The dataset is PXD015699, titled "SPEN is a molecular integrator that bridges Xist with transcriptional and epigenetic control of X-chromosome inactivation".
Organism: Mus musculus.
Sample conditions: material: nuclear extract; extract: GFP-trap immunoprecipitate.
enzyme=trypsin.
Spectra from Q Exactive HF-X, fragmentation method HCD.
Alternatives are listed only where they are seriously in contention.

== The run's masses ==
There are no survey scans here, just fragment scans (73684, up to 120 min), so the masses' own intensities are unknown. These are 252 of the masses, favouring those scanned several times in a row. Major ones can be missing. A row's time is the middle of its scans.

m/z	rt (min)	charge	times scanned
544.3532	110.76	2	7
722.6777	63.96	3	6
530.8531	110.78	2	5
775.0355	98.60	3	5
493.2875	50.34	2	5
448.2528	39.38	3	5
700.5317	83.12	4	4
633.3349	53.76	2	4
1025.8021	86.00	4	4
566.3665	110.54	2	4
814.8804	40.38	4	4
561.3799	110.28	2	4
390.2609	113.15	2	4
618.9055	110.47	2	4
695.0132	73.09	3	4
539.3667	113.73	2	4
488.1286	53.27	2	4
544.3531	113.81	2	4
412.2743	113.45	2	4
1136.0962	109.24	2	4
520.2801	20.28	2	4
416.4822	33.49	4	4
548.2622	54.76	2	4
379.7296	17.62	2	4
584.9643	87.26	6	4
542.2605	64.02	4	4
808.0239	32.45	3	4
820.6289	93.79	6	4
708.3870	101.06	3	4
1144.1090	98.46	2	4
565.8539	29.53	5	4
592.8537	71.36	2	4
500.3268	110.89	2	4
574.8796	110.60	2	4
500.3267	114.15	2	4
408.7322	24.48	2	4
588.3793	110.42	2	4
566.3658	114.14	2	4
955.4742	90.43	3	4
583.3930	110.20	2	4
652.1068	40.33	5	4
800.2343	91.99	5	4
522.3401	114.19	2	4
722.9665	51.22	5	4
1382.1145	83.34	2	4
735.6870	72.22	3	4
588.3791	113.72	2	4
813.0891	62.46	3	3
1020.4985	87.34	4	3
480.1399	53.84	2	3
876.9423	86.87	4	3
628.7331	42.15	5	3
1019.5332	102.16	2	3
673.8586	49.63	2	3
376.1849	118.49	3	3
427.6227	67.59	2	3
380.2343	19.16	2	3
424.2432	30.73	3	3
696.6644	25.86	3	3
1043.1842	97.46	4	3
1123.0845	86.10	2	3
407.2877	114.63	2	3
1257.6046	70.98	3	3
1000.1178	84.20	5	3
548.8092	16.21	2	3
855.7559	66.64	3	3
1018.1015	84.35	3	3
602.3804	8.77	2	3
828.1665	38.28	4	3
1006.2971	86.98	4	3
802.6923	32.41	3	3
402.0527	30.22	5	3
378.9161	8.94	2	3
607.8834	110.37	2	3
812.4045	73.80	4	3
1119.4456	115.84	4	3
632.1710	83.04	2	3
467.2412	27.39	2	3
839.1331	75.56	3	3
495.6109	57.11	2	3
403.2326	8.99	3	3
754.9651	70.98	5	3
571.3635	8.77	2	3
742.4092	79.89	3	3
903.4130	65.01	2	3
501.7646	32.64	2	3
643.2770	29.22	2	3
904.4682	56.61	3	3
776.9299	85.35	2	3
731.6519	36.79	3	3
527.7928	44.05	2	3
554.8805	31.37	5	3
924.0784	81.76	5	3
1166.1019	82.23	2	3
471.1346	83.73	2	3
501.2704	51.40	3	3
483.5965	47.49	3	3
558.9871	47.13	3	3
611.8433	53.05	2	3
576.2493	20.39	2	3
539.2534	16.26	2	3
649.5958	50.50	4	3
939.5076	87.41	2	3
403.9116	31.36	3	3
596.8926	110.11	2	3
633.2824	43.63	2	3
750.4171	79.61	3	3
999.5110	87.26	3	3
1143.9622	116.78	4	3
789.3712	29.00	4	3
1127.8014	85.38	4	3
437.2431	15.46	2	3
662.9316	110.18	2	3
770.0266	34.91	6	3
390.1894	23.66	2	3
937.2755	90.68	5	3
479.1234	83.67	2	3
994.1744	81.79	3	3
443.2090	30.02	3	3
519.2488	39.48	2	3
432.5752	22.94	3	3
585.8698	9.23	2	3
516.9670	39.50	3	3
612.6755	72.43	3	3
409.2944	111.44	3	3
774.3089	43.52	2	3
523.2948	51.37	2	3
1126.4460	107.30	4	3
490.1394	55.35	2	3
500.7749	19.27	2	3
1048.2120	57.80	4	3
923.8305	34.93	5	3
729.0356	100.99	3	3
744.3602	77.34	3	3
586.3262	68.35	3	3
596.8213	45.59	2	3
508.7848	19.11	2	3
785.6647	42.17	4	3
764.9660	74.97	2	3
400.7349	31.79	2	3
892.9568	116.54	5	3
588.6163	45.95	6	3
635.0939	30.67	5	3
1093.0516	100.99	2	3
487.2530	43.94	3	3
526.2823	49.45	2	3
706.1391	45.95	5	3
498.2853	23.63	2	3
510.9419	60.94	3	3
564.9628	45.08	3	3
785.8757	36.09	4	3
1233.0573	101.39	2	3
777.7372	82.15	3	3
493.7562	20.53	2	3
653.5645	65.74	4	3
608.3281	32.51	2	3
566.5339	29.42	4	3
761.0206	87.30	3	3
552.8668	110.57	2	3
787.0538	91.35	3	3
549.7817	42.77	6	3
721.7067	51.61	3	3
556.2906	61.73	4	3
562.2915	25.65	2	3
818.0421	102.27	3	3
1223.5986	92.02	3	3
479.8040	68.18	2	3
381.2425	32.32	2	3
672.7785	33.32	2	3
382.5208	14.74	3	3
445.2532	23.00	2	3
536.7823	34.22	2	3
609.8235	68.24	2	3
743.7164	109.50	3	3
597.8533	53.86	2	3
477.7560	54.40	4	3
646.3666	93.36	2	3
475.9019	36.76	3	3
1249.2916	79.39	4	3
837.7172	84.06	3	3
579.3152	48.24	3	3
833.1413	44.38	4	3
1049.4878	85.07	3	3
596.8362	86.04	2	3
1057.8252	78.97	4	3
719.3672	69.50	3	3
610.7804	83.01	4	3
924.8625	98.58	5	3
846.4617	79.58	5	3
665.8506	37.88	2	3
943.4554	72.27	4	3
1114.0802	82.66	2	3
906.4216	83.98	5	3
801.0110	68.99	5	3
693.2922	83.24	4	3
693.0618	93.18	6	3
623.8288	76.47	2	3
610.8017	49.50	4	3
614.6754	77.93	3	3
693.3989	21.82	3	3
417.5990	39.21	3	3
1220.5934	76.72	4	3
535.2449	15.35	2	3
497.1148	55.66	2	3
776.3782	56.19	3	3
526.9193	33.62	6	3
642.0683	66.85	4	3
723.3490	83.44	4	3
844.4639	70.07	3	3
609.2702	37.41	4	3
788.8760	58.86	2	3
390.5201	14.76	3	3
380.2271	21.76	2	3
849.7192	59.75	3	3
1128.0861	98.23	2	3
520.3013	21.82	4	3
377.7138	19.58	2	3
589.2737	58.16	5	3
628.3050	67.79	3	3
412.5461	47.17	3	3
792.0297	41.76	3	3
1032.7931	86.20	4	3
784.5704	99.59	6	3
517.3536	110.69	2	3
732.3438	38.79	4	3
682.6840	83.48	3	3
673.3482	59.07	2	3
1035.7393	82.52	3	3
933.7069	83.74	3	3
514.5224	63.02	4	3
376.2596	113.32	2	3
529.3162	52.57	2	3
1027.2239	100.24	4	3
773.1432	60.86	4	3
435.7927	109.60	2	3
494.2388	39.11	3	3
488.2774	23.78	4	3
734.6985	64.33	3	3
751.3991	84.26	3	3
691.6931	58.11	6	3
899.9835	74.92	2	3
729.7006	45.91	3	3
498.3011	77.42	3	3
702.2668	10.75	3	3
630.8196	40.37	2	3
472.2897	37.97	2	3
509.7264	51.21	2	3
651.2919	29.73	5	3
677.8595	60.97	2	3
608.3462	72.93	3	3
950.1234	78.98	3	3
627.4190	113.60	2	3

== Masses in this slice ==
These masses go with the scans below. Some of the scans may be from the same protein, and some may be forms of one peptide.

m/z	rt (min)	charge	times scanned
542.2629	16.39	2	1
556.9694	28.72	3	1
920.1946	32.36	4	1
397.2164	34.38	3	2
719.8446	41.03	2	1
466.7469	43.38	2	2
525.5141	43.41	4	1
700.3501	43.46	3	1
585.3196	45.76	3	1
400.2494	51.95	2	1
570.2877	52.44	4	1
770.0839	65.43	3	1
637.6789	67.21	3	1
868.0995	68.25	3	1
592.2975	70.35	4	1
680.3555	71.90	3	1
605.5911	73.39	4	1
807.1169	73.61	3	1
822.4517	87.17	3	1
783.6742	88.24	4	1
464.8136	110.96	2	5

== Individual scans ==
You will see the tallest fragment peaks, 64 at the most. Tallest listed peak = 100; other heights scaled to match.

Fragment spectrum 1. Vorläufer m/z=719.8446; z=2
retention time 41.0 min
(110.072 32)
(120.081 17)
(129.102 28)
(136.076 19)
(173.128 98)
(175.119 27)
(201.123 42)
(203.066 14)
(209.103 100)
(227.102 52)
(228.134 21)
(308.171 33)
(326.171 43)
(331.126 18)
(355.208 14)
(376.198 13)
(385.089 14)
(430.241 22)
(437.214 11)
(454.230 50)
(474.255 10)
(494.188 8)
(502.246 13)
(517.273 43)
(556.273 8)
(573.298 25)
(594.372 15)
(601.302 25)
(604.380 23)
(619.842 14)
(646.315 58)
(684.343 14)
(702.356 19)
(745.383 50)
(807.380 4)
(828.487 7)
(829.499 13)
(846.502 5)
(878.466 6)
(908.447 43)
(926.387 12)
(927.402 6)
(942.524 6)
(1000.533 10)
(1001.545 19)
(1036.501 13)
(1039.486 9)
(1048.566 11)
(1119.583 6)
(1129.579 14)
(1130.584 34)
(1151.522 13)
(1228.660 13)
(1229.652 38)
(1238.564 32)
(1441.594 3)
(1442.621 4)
Fragment annotation: 136.08 = immonium Y, 173.13 = a2+, 175.12 = y1+, 201.12 = b2+, 331.13 = int SDQ, 430.24 = y4+, 494.19 = int SDQY, 517.27 = y5+, 646.32 = y6+, 745.38 = y7+, 908.45 = y8+, 1036.50 = y9+, 1151.52 = y10+, 1238.56 = y11+
Matches:
1. SISDQYVESPTGR (prob. 0.99)
Likely also present: VNDEHPAYLASDEITTVRK [z=3] - 604.38 = y5+, 846.50 = y7+, 1039.49 = b9+, 1048.57 = y9+

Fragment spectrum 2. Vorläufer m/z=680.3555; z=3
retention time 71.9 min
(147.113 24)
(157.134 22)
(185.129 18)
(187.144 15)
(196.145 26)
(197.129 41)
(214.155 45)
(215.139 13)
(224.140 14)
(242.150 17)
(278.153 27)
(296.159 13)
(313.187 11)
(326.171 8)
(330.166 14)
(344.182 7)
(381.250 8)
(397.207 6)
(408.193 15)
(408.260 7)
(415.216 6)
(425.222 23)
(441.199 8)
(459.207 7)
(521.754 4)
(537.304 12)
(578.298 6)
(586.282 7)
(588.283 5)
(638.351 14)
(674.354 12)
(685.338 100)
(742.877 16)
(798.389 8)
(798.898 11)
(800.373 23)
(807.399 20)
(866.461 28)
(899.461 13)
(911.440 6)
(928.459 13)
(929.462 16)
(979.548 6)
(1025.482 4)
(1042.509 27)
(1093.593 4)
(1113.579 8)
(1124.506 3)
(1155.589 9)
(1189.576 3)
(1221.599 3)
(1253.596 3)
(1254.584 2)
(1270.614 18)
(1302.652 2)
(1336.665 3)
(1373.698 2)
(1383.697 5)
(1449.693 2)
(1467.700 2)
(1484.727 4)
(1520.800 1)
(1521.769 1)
Fragment annotation: 147.11 = y1+, 157.13 = int LA-CO, 185.13 = int LA, 187.14 = int TI-CO, 197.13 = int TI-H2O, 214.16 = a2+, 215.14 = int TI, 224.14 = b2-H2O+, 242.15 = b2+, 278.15 = y2+, 296.16 = b3-NH3+, 313.19 = b3+, 326.17 = int LET-H2O, 330.17 = int TID, 344.18 = int LET, 408.19 = y3-NH3+, 408.26 = b4-H2O+, 415.22 = int ALET, 425.22 = y3+, 459.21 = int ETID, 521.75 = y8++, 537.30 = b5-H2O+, 578.30 = y9++, 588.28 = y4+, 638.35 = b6-H2O+, 674.35 = p-H2O+++, 685.34 = y5+, 742.88 = y12++, 798.39 = y13-H2O++, 807.40 = y13++, 866.46 = b8-H2O+, 899.46 = y15++, 911.44 = y7-NH3+, 928.46 = y7+, 979.55 = b9-H2O+, 1025.48 = y8-NH3+, 1042.51 = y8+, 1093.59 = b10-H2O+, 1155.59 = y9+, 1253.60 = y10-NH3+, 1270.61 = y10+, 1383.70 = y11+
Matches:
1. QLALETIDINKDPYFMK (prob. 0.99)

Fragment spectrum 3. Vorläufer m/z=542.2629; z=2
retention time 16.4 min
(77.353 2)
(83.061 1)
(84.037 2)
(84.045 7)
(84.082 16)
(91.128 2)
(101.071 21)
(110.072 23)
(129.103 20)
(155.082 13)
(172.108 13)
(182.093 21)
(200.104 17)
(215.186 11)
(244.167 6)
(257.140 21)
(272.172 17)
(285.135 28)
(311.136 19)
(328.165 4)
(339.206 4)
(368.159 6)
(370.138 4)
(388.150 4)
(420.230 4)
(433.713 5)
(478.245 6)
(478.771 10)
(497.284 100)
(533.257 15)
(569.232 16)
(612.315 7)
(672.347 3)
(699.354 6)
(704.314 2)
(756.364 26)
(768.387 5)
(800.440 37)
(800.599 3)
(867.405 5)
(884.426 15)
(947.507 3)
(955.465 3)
Fragment annotation: 84.05 = immonium Q-NH3, 101.07 = a1+, 172.11 = a2+, 182.09 = b2-H2O+, 200.10 = b2+, 272.17 = y2+, 311.14 = b3-NH3+, 328.17 = b3+, 368.16 = b4-NH3+, 388.15 = int QGSD, 433.71 = y8-H2O++, 478.25 = y9++, 497.28 = y4+, 533.26 = p-H2O++, 569.23 = b6-H2O+, 612.32 = y5+, 699.35 = y6+, 756.36 = y7+, 867.41 = y8-NH3+, 884.43 = y8+, 955.47 = y9+
Matches:
1. QAQGSDPQPR (prob. 0.99)

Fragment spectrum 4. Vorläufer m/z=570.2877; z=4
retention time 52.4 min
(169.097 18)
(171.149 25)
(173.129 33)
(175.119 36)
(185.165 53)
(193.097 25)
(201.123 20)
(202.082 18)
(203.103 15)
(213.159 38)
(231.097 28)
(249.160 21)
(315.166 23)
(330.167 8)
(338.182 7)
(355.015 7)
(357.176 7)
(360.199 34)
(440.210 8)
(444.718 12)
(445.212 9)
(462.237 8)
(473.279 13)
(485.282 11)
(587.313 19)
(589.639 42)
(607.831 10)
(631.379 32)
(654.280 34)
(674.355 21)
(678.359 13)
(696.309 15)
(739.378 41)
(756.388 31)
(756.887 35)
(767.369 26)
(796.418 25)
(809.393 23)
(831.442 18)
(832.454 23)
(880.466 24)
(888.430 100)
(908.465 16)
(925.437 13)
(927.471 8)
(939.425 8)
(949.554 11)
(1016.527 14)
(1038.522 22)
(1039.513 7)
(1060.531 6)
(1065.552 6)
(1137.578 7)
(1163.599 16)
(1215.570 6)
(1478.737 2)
Fragment annotation: 175.12 = y1+, 315.17 = int ISN, 338.18 = y2+, 444.72 = y7++, 462.24 = int SNIF, 739.38 = y12++, 831.44 = y14++, 888.43 = b9+, 1016.53 = y8+, 1163.60 = y9+
Matches:
1. NGSFNPAISNIFKPTSQHYR (prob. 0.90)

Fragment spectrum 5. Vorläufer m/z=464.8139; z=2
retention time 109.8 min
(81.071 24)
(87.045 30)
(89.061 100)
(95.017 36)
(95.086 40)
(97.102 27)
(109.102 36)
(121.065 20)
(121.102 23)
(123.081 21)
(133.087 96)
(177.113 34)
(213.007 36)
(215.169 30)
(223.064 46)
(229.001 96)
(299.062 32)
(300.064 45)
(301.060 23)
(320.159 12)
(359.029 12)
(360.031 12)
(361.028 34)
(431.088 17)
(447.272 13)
Fragment annotation: none made
Matches: unidentified

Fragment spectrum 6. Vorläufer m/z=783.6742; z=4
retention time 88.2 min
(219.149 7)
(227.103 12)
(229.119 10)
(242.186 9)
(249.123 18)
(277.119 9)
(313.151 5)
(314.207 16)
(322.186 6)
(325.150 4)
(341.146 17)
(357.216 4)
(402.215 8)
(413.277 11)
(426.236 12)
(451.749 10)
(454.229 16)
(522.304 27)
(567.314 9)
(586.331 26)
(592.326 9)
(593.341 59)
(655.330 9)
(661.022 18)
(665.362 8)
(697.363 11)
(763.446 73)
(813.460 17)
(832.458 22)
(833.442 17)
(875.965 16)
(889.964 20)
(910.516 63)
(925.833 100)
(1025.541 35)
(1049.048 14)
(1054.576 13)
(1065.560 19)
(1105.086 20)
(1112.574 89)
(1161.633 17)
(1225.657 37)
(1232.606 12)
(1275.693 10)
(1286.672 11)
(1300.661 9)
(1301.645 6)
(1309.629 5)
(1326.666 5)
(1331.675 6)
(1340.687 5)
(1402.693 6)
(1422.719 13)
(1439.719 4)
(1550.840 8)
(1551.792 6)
Fragment annotation: 227.10 = int PE, 229.12 = b2+, 242.19 = int IK, 322.19 = y2+, 341.15 = int PEN, 357.22 = b3+, 454.23 = int PENL, 522.30 = y4+, 567.31 = b10-H2O++, 593.34 = y5+, 661.02 = y17+++, 763.45 = y7+, 889.96 = b15++, 910.52 = y8+, 925.83 = y24+++, 1025.54 = y9+, 1105.09 = y19++, 1112.57 = y10+, 1161.63 = y20++, 1225.66 = y11+, 1551.79 = b13+
Matches:
1. DIKPENLLLDERDNLKISDFGLATVFR (prob. 0.99)

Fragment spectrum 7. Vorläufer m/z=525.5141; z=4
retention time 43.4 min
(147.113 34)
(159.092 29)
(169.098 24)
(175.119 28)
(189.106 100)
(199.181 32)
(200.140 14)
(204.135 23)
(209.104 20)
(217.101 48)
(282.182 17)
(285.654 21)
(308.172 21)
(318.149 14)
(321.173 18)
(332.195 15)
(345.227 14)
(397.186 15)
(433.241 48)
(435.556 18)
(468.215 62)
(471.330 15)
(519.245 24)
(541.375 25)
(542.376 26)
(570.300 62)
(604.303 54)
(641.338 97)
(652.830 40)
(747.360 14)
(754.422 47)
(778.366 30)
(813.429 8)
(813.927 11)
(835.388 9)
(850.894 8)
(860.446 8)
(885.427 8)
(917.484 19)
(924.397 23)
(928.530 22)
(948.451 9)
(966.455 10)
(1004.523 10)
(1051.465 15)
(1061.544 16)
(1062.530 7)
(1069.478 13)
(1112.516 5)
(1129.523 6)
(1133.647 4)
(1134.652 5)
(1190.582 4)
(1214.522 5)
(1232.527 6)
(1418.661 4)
Fragment annotation: 147.11 = y1+, 189.11 = a2+, 204.14 = y2+, 209.10 = int AH, 217.10 = b2+, 285.65 = y5++, 318.15 = int CLT, 321.17 = y6++, 332.20 = y3+, 433.24 = y4+, 519.25 = y14+++, 570.30 = y5+, 641.34 = y6+, 754.42 = y7+, 778.37 = y14++, 885.43 = y16++, 917.48 = y8+, 948.45 = b17++, 1004.52 = y9+, 1061.54 = y10+, 1190.58 = y11+, 1418.66 = y13+
Matches:
1. LCLTLHNNEGSYLAHTQGK (prob. 0.99)

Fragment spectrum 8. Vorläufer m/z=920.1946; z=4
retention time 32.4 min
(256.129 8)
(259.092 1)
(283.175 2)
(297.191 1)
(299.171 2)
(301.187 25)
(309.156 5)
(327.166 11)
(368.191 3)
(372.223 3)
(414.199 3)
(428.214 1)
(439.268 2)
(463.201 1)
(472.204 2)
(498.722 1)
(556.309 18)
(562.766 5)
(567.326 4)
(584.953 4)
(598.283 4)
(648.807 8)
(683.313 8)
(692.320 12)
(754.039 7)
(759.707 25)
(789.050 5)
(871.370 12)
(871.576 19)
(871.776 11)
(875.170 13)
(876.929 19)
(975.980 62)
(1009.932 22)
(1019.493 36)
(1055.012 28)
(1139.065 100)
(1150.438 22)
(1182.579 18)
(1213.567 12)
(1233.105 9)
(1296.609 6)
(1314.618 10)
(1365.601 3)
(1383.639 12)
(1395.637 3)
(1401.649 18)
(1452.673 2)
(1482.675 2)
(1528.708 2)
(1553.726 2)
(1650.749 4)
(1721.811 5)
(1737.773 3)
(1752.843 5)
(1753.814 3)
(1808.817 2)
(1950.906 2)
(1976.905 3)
Fragment annotation: 256.13 = int SPA, 259.09 = int EE, 283.18 = y3-H2O+, 297.19 = b3+, 301.19 = y3+, 309.16 = int TPQ-H2O, 327.17 = int TPQ, 368.19 = int PAAQ, 372.22 = y4+, 414.20 = int TPQS, 439.27 = b5+, 556.31 = y6+, 562.77 = b11-H2O++, 567.33 = b6+, 584.95 = y17+++, 598.28 = b12-H2O++, 648.81 = b13-H2O++, 692.32 = b14-H2O++, 759.71 = y23+++, 876.93 = y17++, 975.98 = y19++, 1019.49 = y20++, 1055.01 = y21++, 1139.07 = y23++, 1182.58 = y24++, 1213.57 = b12+, 1233.11 = y25++, 1296.61 = b13-H2O+, 1314.62 = b13+, 1401.65 = b14+, 1752.84 = y17+
Matches:
1. AKPAAQSEEETATSPAASPTPQSAERSPSQEPSAPGK (prob. 0.90)

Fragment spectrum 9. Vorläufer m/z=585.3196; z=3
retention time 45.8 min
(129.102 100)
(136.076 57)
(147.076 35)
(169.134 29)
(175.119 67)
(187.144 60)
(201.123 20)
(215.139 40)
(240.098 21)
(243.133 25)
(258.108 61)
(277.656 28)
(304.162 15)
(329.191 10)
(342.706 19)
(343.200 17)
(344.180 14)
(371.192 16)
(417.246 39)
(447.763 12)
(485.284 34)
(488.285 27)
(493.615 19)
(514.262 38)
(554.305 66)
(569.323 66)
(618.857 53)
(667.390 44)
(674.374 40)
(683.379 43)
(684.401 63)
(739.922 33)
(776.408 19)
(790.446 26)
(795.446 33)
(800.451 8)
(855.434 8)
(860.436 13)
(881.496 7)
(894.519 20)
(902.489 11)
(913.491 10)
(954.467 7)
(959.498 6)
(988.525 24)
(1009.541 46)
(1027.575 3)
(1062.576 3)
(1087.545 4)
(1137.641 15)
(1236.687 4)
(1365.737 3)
Fragment annotation: 147.08 = a2+, 175.12 = y1+, 187.14 = int TL-CO, 215.14 = int TL, 243.13 = int LE, 258.11 = b3-H2O+, 277.66 = y4++, 304.16 = y2+, 343.20 = int VKD, 344.18 = int TLE, 371.19 = b4-H2O+, 417.25 = y3+, 447.76 = y7++, 493.62 = y12+++, 554.31 = y4+, 569.32 = y9++, 618.86 = y10++, 667.39 = y5+, 674.37 = y11-H2O++, 683.38 = y11++, 739.92 = y12++, 790.45 = y13++, 795.45 = y6+, 860.44 = b8+, 894.52 = y7+, 959.50 = b9+, 1009.54 = y8+, 1137.64 = y9+, 1365.74 = y11+
Matches:
1. SSTLEVKDVQLHLER (prob. 0.99)

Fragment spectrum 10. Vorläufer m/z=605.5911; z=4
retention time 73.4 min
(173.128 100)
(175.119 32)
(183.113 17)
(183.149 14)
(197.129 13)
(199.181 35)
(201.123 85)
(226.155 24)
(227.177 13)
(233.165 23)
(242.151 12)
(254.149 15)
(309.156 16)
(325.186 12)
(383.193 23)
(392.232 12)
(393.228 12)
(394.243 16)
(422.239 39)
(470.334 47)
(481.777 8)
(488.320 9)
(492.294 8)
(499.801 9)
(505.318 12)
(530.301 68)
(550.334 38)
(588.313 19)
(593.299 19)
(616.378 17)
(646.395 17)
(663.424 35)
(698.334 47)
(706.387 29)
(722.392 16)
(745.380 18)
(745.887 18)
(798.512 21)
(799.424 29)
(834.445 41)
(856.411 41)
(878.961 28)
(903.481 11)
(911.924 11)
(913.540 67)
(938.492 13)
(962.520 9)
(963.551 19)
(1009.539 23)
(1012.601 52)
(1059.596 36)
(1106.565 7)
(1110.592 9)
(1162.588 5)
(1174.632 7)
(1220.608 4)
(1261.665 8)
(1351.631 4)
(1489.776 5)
Fragment annotation: 175.12 = y1+, 309.16 = int PPGG, 325.19 = int PGGI, 383.19 = int PGID, 393.23 = y3+, 422.24 = int PPGGI, 481.78 = y8++, 530.30 = y9++, 550.33 = b6+, 593.30 = y5+, 646.40 = b7-NH3+, 663.42 = b7+, 706.39 = y6+, 745.38 = y13++, 745.89 = y13++ iso1, 834.45 = y7+, 878.96 = y16++, 913.54 = b10-NH3+, 1059.60 = y9+, 1174.63 = y10+, 1261.67 = y11+, 1489.78 = y13+
Matches:
1. KLPPGGIPGIDLSDPKQLAEFAR (prob. 0.99)

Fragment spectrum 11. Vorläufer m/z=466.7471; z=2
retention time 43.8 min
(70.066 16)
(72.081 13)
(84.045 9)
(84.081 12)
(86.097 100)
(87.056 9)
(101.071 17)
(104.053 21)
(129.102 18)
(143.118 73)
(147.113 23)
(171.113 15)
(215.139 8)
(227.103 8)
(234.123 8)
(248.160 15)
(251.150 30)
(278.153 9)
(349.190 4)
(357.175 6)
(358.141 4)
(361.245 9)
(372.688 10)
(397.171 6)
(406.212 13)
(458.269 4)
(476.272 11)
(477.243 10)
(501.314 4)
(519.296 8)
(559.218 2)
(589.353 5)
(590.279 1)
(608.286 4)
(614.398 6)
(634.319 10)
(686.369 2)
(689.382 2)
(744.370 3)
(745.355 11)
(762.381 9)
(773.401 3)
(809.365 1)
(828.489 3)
Fragment annotation: 84.05 = immonium Q-NH3, 84.08 = immonium K-NH3, 86.10 = immonium L/I, 101.07 = immonium Q, 104.05 = immonium M, 129.10 = y1-H2O+, 143.12 = a2+, 147.11 = y1+, 171.11 = b2+, 278.15 = y2+, 349.19 = y3+, 357.18 = int LQD, 372.69 = y7-H2O++, 397.17 = b4-NH3+, 406.21 = y4+, 519.30 = y5+, 634.32 = y6+, 744.37 = y7-H2O+, 745.36 = y7-NH3+, 762.38 = y7+
Matches:
1. GLQDLGAMK (prob. 0.99)
Likely also present: LHPEMSNLDLTK [z=3] - 248.16 = y2+, 251.15 = b2+, 361.25 = y3+, 476.27 = y4+, 477.24 = b4+, 589.35 = y5+, 608.29 = b5+, 809.37 = b7+

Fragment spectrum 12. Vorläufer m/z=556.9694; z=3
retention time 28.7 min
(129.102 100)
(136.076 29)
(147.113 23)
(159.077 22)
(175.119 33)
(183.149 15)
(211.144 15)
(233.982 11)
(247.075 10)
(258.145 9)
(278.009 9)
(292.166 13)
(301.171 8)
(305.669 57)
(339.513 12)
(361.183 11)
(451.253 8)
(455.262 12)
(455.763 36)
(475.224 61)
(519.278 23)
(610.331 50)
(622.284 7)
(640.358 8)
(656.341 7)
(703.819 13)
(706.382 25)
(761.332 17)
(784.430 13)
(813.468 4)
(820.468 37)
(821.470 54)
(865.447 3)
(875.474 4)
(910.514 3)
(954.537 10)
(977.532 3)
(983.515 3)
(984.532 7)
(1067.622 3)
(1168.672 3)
Fragment annotation: 129.10 = y1-H2O+, 147.11 = y1+, 159.08 = b2+, 258.15 = b3+, 519.28 = y5+, 640.36 = y12-NH3++, 656.34 = y6+, 706.38 = y13++, 784.43 = y7+, 954.54 = y9+, 1067.62 = y10+, 1168.67 = y11+
Matches:
1. TGVDQTLGLKHPSTSK (prob. 0.99)

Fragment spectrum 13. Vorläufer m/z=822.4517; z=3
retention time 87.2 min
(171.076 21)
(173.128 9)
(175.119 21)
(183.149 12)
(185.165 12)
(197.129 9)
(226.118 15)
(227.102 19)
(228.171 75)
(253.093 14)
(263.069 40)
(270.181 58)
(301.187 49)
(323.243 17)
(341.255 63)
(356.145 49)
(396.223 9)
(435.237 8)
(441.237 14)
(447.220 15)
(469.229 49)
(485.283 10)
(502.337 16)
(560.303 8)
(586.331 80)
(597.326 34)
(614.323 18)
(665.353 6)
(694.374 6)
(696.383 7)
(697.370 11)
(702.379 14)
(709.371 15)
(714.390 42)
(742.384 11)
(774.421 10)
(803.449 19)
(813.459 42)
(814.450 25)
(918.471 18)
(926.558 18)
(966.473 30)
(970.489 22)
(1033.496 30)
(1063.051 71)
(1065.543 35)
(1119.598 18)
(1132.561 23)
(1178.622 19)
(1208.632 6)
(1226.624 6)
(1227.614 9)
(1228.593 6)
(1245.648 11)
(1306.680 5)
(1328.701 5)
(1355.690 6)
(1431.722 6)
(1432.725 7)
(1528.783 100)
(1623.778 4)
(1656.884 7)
Fragment annotation: 175.12 = y1+, 228.17 = b2+, 323.24 = b3-H2O+, 341.26 = b3+, 356.15 = int PEE, 469.23 = int IPEE, 502.34 = y4+, 597.33 = int PEELK, 614.32 = y10-H2O++, 694.37 = int PEELKP, 696.38 = b6+, 803.45 = y6+, 918.47 = y7+, 1033.50 = y8+, 1063.05 = y17++, 1119.60 = y18++, 1132.56 = y9+, 1245.65 = y10+, 1431.72 = y11+, 1432.73 = y11+ iso1, 1528.78 = y12+, 1656.88 = y13+
Matches:
1. VKIPEELKPWLVDDWDLITR (prob. 0.99)
Likely also present: LAGPQLVQMFIGDGAK [z=2] - 447.22 = y5+, 560.30 = y6+, 966.47 = y9+, 1065.54 = y10+, 1178.62 = y11+, 1306.68 = y12+

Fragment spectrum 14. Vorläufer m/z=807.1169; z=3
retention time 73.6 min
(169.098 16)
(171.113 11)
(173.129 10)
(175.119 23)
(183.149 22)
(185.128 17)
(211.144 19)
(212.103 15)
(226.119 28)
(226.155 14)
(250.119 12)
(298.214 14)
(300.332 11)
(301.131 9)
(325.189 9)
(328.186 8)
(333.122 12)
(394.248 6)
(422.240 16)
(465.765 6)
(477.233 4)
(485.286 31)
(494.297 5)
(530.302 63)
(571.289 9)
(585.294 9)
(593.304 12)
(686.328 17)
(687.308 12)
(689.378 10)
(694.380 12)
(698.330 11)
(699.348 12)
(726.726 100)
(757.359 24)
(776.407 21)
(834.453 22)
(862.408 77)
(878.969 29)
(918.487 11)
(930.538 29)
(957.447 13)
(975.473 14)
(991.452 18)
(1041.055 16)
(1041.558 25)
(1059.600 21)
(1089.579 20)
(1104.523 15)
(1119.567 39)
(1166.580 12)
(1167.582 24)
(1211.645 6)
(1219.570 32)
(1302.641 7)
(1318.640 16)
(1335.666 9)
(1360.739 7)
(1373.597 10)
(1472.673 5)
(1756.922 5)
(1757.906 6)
Same neutral mass as scan 10, in a different charge state and at about the same time. The peaks in common include that scan's y1+, y5+, y7+, y9+, y9++ and y16++.
Fragment annotation: 175.12 = y1+, 530.30 = y9++, 593.30 = y5+, 726.73 = y21+++, 834.45 = y7+, 878.97 = y16++, 1041.06 = y20++, 1041.56 = y20++ iso1, 1059.60 = y9+, 1089.58 = y21++, 1360.74 = b14+, 1756.92 = y16+
Matches:
1. KLPPGGIPGIDLSDPKQLAEFAR (prob. 0.90)

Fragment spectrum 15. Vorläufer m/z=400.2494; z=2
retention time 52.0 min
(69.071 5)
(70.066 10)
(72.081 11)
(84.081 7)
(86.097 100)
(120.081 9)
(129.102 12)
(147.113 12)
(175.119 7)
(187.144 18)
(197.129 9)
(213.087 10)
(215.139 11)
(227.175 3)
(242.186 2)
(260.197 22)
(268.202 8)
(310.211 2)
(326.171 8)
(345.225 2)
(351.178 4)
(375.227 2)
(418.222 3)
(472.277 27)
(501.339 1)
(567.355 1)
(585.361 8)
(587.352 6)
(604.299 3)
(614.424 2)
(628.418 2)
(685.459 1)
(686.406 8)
Fragment annotation: 70.07 = immonium P, 84.08 = immonium K-NH3, 86.10 = immonium L/I, 129.10 = y1-H2O+, 147.11 = y1+, 187.14 = a2+, 197.13 = b2-H2O+, 213.09 = int PD, 215.14 = b2+, 242.19 = y2-H2O+, 260.20 = y2+, 310.21 = b3-H2O+, 326.17 = int IPD, 375.23 = y3+, 472.28 = y4+, 567.36 = y5-H2O+, 585.36 = y5+, 686.41 = y6+
Matches:
1. ITIPDIK (prob. 0.99)

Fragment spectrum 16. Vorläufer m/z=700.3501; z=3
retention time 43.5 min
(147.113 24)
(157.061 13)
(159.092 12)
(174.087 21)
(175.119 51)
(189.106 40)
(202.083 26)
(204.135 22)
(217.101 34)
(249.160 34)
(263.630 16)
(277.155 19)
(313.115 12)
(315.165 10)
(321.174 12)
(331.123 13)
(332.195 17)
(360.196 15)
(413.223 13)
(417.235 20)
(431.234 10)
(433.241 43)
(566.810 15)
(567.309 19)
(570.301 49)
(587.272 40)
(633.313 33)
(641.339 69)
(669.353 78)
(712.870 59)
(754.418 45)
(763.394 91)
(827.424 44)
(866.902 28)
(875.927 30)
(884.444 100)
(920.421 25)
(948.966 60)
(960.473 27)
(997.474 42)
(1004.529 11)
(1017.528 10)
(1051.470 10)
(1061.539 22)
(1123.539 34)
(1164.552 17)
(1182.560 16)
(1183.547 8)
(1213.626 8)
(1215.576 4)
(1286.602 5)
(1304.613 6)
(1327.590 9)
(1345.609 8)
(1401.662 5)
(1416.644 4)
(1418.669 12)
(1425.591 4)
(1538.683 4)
Same neutral mass as scan 7, in a different charge state and at about the same time. Shared peaks include that scan's y4+, y5+, y6+, y6++, y7+, y9+, y10+ and y13+.
Fragment annotation: 147.11 = y1+, 189.11 = a2+, 204.14 = y2+, 217.10 = b2+, 249.16 = int YL-CO, 277.16 = int YL, 315.17 = y3-NH3+, 321.17 = y6++, 332.20 = y3+, 413.22 = b4-H2O+, 431.23 = b4+, 433.24 = y4+, 570.30 = y5+, 641.34 = y6+, 754.42 = y7+, 875.93 = b16-NH3++, 1004.53 = y9+, 1061.54 = y10+, 1164.55 = b11-H2O+, 1182.56 = b11+, 1286.60 = y12-H2O+, 1304.61 = y12+, 1345.61 = b12+, 1418.67 = y13+
Matches:
1. LCLTLHNNEGSYLAHTQGK (prob. 0.99)

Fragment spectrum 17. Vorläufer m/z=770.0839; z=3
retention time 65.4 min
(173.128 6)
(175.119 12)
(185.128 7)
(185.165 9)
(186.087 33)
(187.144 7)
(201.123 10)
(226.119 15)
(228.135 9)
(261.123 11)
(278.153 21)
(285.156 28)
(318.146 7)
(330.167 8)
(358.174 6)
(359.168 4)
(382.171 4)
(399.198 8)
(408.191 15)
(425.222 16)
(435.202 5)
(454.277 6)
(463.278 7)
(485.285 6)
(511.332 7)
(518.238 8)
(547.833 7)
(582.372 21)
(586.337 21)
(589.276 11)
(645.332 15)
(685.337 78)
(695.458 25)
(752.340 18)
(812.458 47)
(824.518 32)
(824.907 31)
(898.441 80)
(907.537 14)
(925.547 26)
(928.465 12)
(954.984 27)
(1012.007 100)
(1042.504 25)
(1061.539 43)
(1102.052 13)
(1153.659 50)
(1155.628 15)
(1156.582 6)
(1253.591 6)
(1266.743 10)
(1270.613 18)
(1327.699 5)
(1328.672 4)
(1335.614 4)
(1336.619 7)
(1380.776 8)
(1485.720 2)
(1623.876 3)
Relative to scan 2, the neutral mass is about 269.19 Da heavier. Shared peaks include that scan's y2+, y3+, y5+, y7+, y8+ and y10+. Moved by the same mass: that scan's b2+ to 511.33 (b4+ here), b3+ to 582.37 (b5+ here).
Fragment annotation: 185.13 = int LA, 228.14 = int IN, 261.12 = int PY, 278.15 = y2+, 330.17 = int TID, 358.17 = int NKD, 408.19 = y3-NH3+, 425.22 = y3+, 463.28 = b8++, 511.33 = b4+, 582.37 = b5+, 685.34 = y5+, 695.46 = b6+, 812.46 = b14++, 907.54 = b8-H2O+, 925.55 = b8+, 928.47 = y7+, 1042.50 = y8+, 1153.66 = b10+, 1253.59 = y10-NH3+, 1266.74 = b11+, 1270.61 = y10+, 1380.78 = b12+
Matches:
1. LRQLALETIDINKDPYFMK (prob. 0.99)
Likely also present: NAVNIFGVRPVDYTDNENIR [z=3] - 175.12 = y1+, 186.09 = b2+, 285.16 = b3+, 399.20 = b4+, 645.33 = y5+, 1335.61 = y11+

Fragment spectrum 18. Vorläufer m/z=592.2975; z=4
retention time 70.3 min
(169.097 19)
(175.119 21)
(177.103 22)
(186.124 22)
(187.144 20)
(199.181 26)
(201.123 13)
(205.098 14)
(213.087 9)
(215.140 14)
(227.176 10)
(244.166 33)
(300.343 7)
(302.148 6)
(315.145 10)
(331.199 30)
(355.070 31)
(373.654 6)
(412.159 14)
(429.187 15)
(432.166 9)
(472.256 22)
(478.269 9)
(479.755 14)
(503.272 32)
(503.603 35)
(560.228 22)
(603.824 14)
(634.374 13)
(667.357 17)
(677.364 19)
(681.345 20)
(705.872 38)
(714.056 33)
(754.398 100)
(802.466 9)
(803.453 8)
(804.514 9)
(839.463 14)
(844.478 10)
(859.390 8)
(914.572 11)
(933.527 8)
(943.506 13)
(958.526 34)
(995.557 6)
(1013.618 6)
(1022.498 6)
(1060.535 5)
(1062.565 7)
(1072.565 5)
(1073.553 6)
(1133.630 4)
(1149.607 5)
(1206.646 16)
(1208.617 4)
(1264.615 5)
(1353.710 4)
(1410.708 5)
Fragment annotation: 302.15 = int PGF, 315.15 = b2+, 412.16 = b3-NH3+, 429.19 = b3+, 432.17 = int WNM, 503.27 = y13+++, 503.60 = y13+++ iso1, 560.23 = b4+, 603.82 = y10++, 677.36 = y11++, 705.87 = y12++, 754.40 = y13++, 804.51 = y6+, 859.39 = b6+, 1206.65 = y10+, 1353.71 = y11+
Matches:
1. QWNMWIPGFGSEEIRPYKK (prob. 0.99)

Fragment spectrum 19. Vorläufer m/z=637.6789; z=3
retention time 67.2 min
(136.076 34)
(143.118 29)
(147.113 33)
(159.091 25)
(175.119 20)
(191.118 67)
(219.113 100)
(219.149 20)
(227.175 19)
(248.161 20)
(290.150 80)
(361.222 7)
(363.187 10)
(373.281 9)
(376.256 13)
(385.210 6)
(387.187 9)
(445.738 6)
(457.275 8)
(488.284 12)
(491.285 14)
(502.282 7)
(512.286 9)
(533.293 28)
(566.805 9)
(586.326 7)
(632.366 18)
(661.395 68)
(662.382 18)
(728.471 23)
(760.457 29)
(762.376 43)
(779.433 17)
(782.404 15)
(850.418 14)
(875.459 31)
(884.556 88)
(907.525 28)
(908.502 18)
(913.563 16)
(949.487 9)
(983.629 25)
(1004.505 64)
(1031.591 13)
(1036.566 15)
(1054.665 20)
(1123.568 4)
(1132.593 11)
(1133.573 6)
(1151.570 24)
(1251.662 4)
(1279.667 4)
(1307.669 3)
Fragment annotation: none made
Matches: none found
Some peaks fit a peptide that may have been co-isolated: AFAVGVQQVLLK [z=2] - 147.11 = y1+, 219.11 = b2+, 290.15 = b3+, 373.28 = y3+, 728.47 = y6+, 884.56 = y8+, 983.63 = y9+, 1054.67 = y10+

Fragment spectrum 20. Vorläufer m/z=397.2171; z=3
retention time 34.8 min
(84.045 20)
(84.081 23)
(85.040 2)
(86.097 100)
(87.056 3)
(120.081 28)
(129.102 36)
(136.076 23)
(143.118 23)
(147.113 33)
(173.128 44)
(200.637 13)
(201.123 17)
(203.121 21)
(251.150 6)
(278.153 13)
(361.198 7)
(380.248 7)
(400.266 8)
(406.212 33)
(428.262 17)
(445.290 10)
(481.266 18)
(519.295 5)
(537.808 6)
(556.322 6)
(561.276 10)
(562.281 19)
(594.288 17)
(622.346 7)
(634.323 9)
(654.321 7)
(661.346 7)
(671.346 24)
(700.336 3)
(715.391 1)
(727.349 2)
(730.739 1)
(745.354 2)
Relative to scan 11, the neutral mass is about 257.15 Da heavier. Recurring here: scan 11's y1+, y2+, y4+, y5+ and y6+. Shifted by that mass: scan 11's b2+ to 428.26 (b4+ here).
Fragment annotation: 84.05 = immonium Q-NH3, 84.08 = immonium K-NH3, 86.10 = immonium L/I, 129.10 = y1-H2O+, 147.11 = y1+, 278.15 = y2+, 400.27 = a4+, 406.21 = y4+, 428.26 = b4+, 519.30 = y5+, 556.32 = b5+, 634.32 = y6+, 654.32 = b6-NH3+, 671.35 = b6+, 745.35 = y7-NH3+
Matches:
1. TRGLQDLGAMK (prob. 0.99)

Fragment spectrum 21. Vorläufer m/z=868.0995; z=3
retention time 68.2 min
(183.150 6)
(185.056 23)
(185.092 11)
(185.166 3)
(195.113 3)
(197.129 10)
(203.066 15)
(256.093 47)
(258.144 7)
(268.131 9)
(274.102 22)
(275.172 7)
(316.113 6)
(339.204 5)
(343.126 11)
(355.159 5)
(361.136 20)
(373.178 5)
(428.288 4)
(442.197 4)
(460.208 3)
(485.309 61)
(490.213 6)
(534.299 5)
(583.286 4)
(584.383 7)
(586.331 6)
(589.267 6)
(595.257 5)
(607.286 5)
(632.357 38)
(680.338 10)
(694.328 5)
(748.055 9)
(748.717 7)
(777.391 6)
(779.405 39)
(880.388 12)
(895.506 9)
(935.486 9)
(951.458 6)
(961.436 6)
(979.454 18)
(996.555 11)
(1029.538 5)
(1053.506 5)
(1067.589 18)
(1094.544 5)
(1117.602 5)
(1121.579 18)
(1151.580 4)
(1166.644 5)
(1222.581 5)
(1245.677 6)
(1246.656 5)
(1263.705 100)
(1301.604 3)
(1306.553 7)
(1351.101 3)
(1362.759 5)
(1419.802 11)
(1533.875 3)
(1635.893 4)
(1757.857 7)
Fragment annotation: 185.06 = b2-H2O+, 185.09 = int SP, 197.13 = int VP, 203.07 = b2+, 256.09 = b3-H2O+, 258.14 = y2-NH3+, 274.10 = b3+, 275.17 = y2+, 339.20 = int PIQ, 343.13 = b4-H2O+, 361.14 = b4+, 485.31 = y4+, 534.30 = y10++, 584.38 = y5+, 632.36 = y12++, 895.51 = y8+, 935.49 = y18++, 996.56 = y9+, 1029.54 = y20++, 1067.59 = y10+, 1121.58 = y22++, 1166.64 = y11+, 1245.68 = y12-H2O+, 1246.66 = y12-NH3+, 1263.71 = y12+, 1362.76 = y13+, 1419.80 = y14+, 1635.89 = y16+
Matches:
1. DSASPSTSSFCLGVPVATSSHVPIQK (prob. 0.99)

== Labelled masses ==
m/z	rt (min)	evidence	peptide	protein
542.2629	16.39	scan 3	QAQGSDPQPR	Smpd4
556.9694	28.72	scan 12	TGVDQTLGLKHPSTSK	Znf280c
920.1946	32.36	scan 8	AKPAAQSEEETATSPAASPTPQSAERSPSQEPSAPGK	Eif3b
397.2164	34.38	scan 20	TRGLQDLGAMK	Cul4b
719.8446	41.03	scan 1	SISDQYVESPTGR	Smpd4
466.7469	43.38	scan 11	GLQDLGAMK	Cul4b
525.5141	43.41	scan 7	LCLTLHNNEGSYLAHTQGK	Sf3a2
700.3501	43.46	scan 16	LCLTLHNNEGSYLAHTQGK	Sf3a2
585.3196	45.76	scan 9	SSTLEVKDVQLHLER	Taf12
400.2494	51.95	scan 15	ITIPDIK	Chek1
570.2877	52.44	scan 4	NGSFNPAISNIFKPTSQHYR	Znf280c
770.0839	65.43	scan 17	LRQLALETIDINKDPYFMK	Sf3a2
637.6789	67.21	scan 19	unassigned	-
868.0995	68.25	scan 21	DSASPSTSSFCLGVPVATSSHVPIQK	Cul4b
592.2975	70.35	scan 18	QWNMWIPGFGSEEIRPYKK	Taf12
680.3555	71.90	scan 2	QLALETIDINKDPYFMK	Sf3a2
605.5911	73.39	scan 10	KLPPGGIPGIDLSDPKQLAEFAR	Yy1
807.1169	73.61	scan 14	KLPPGGIPGIDLSDPKQLAEFAR	Yy1
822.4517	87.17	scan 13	VKIPEELKPWLVDDWDLITR	Morf4l1 (or a close relative)
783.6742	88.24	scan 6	DIKPENLLLDERDNLKISDFGLATVFR	Chek1
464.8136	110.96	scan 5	unassigned	-

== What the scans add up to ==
- Scans 1 and 3: 2 peptides of Sphingomyelin phosphodiesterase 4 (Smpd4, Q6ZPR5). These scans cover residues 414-423 and 566-578 of its 823 residues.
- Scans 2, 7, 16 and 17: 3 peptides of Splicing factor 3A subunit 2 (Sf3a2, G3UVU2). These scans cover residues 30-48 and 58-76 of its 485 residues.
- Scans 4 and 12: 2 peptides of Zinc finger protein 280C (Znf280c, Q6P3Y5). These scans cover residues 86-105 and 171-186 of its 742 residues.
- Scans 6 and 15: 2 peptides of Serine/threonine-protein kinase Chk1 (Chek1, O35280). These scans cover residues 130-156 and 254-260 of its 476 residues.
- Scans 9 and 18: 2 peptides of Transcription initiation factor TFIID subunit 12 (Taf12, Q8VE65). These scans cover residues 108-141 of its 161 residues.
- Scans 11, 20 and 21: 3 peptides of Cullin-4B (Cul4b, A2A432). These scans cover residues 61-71 and 146-171 of its 970 residues.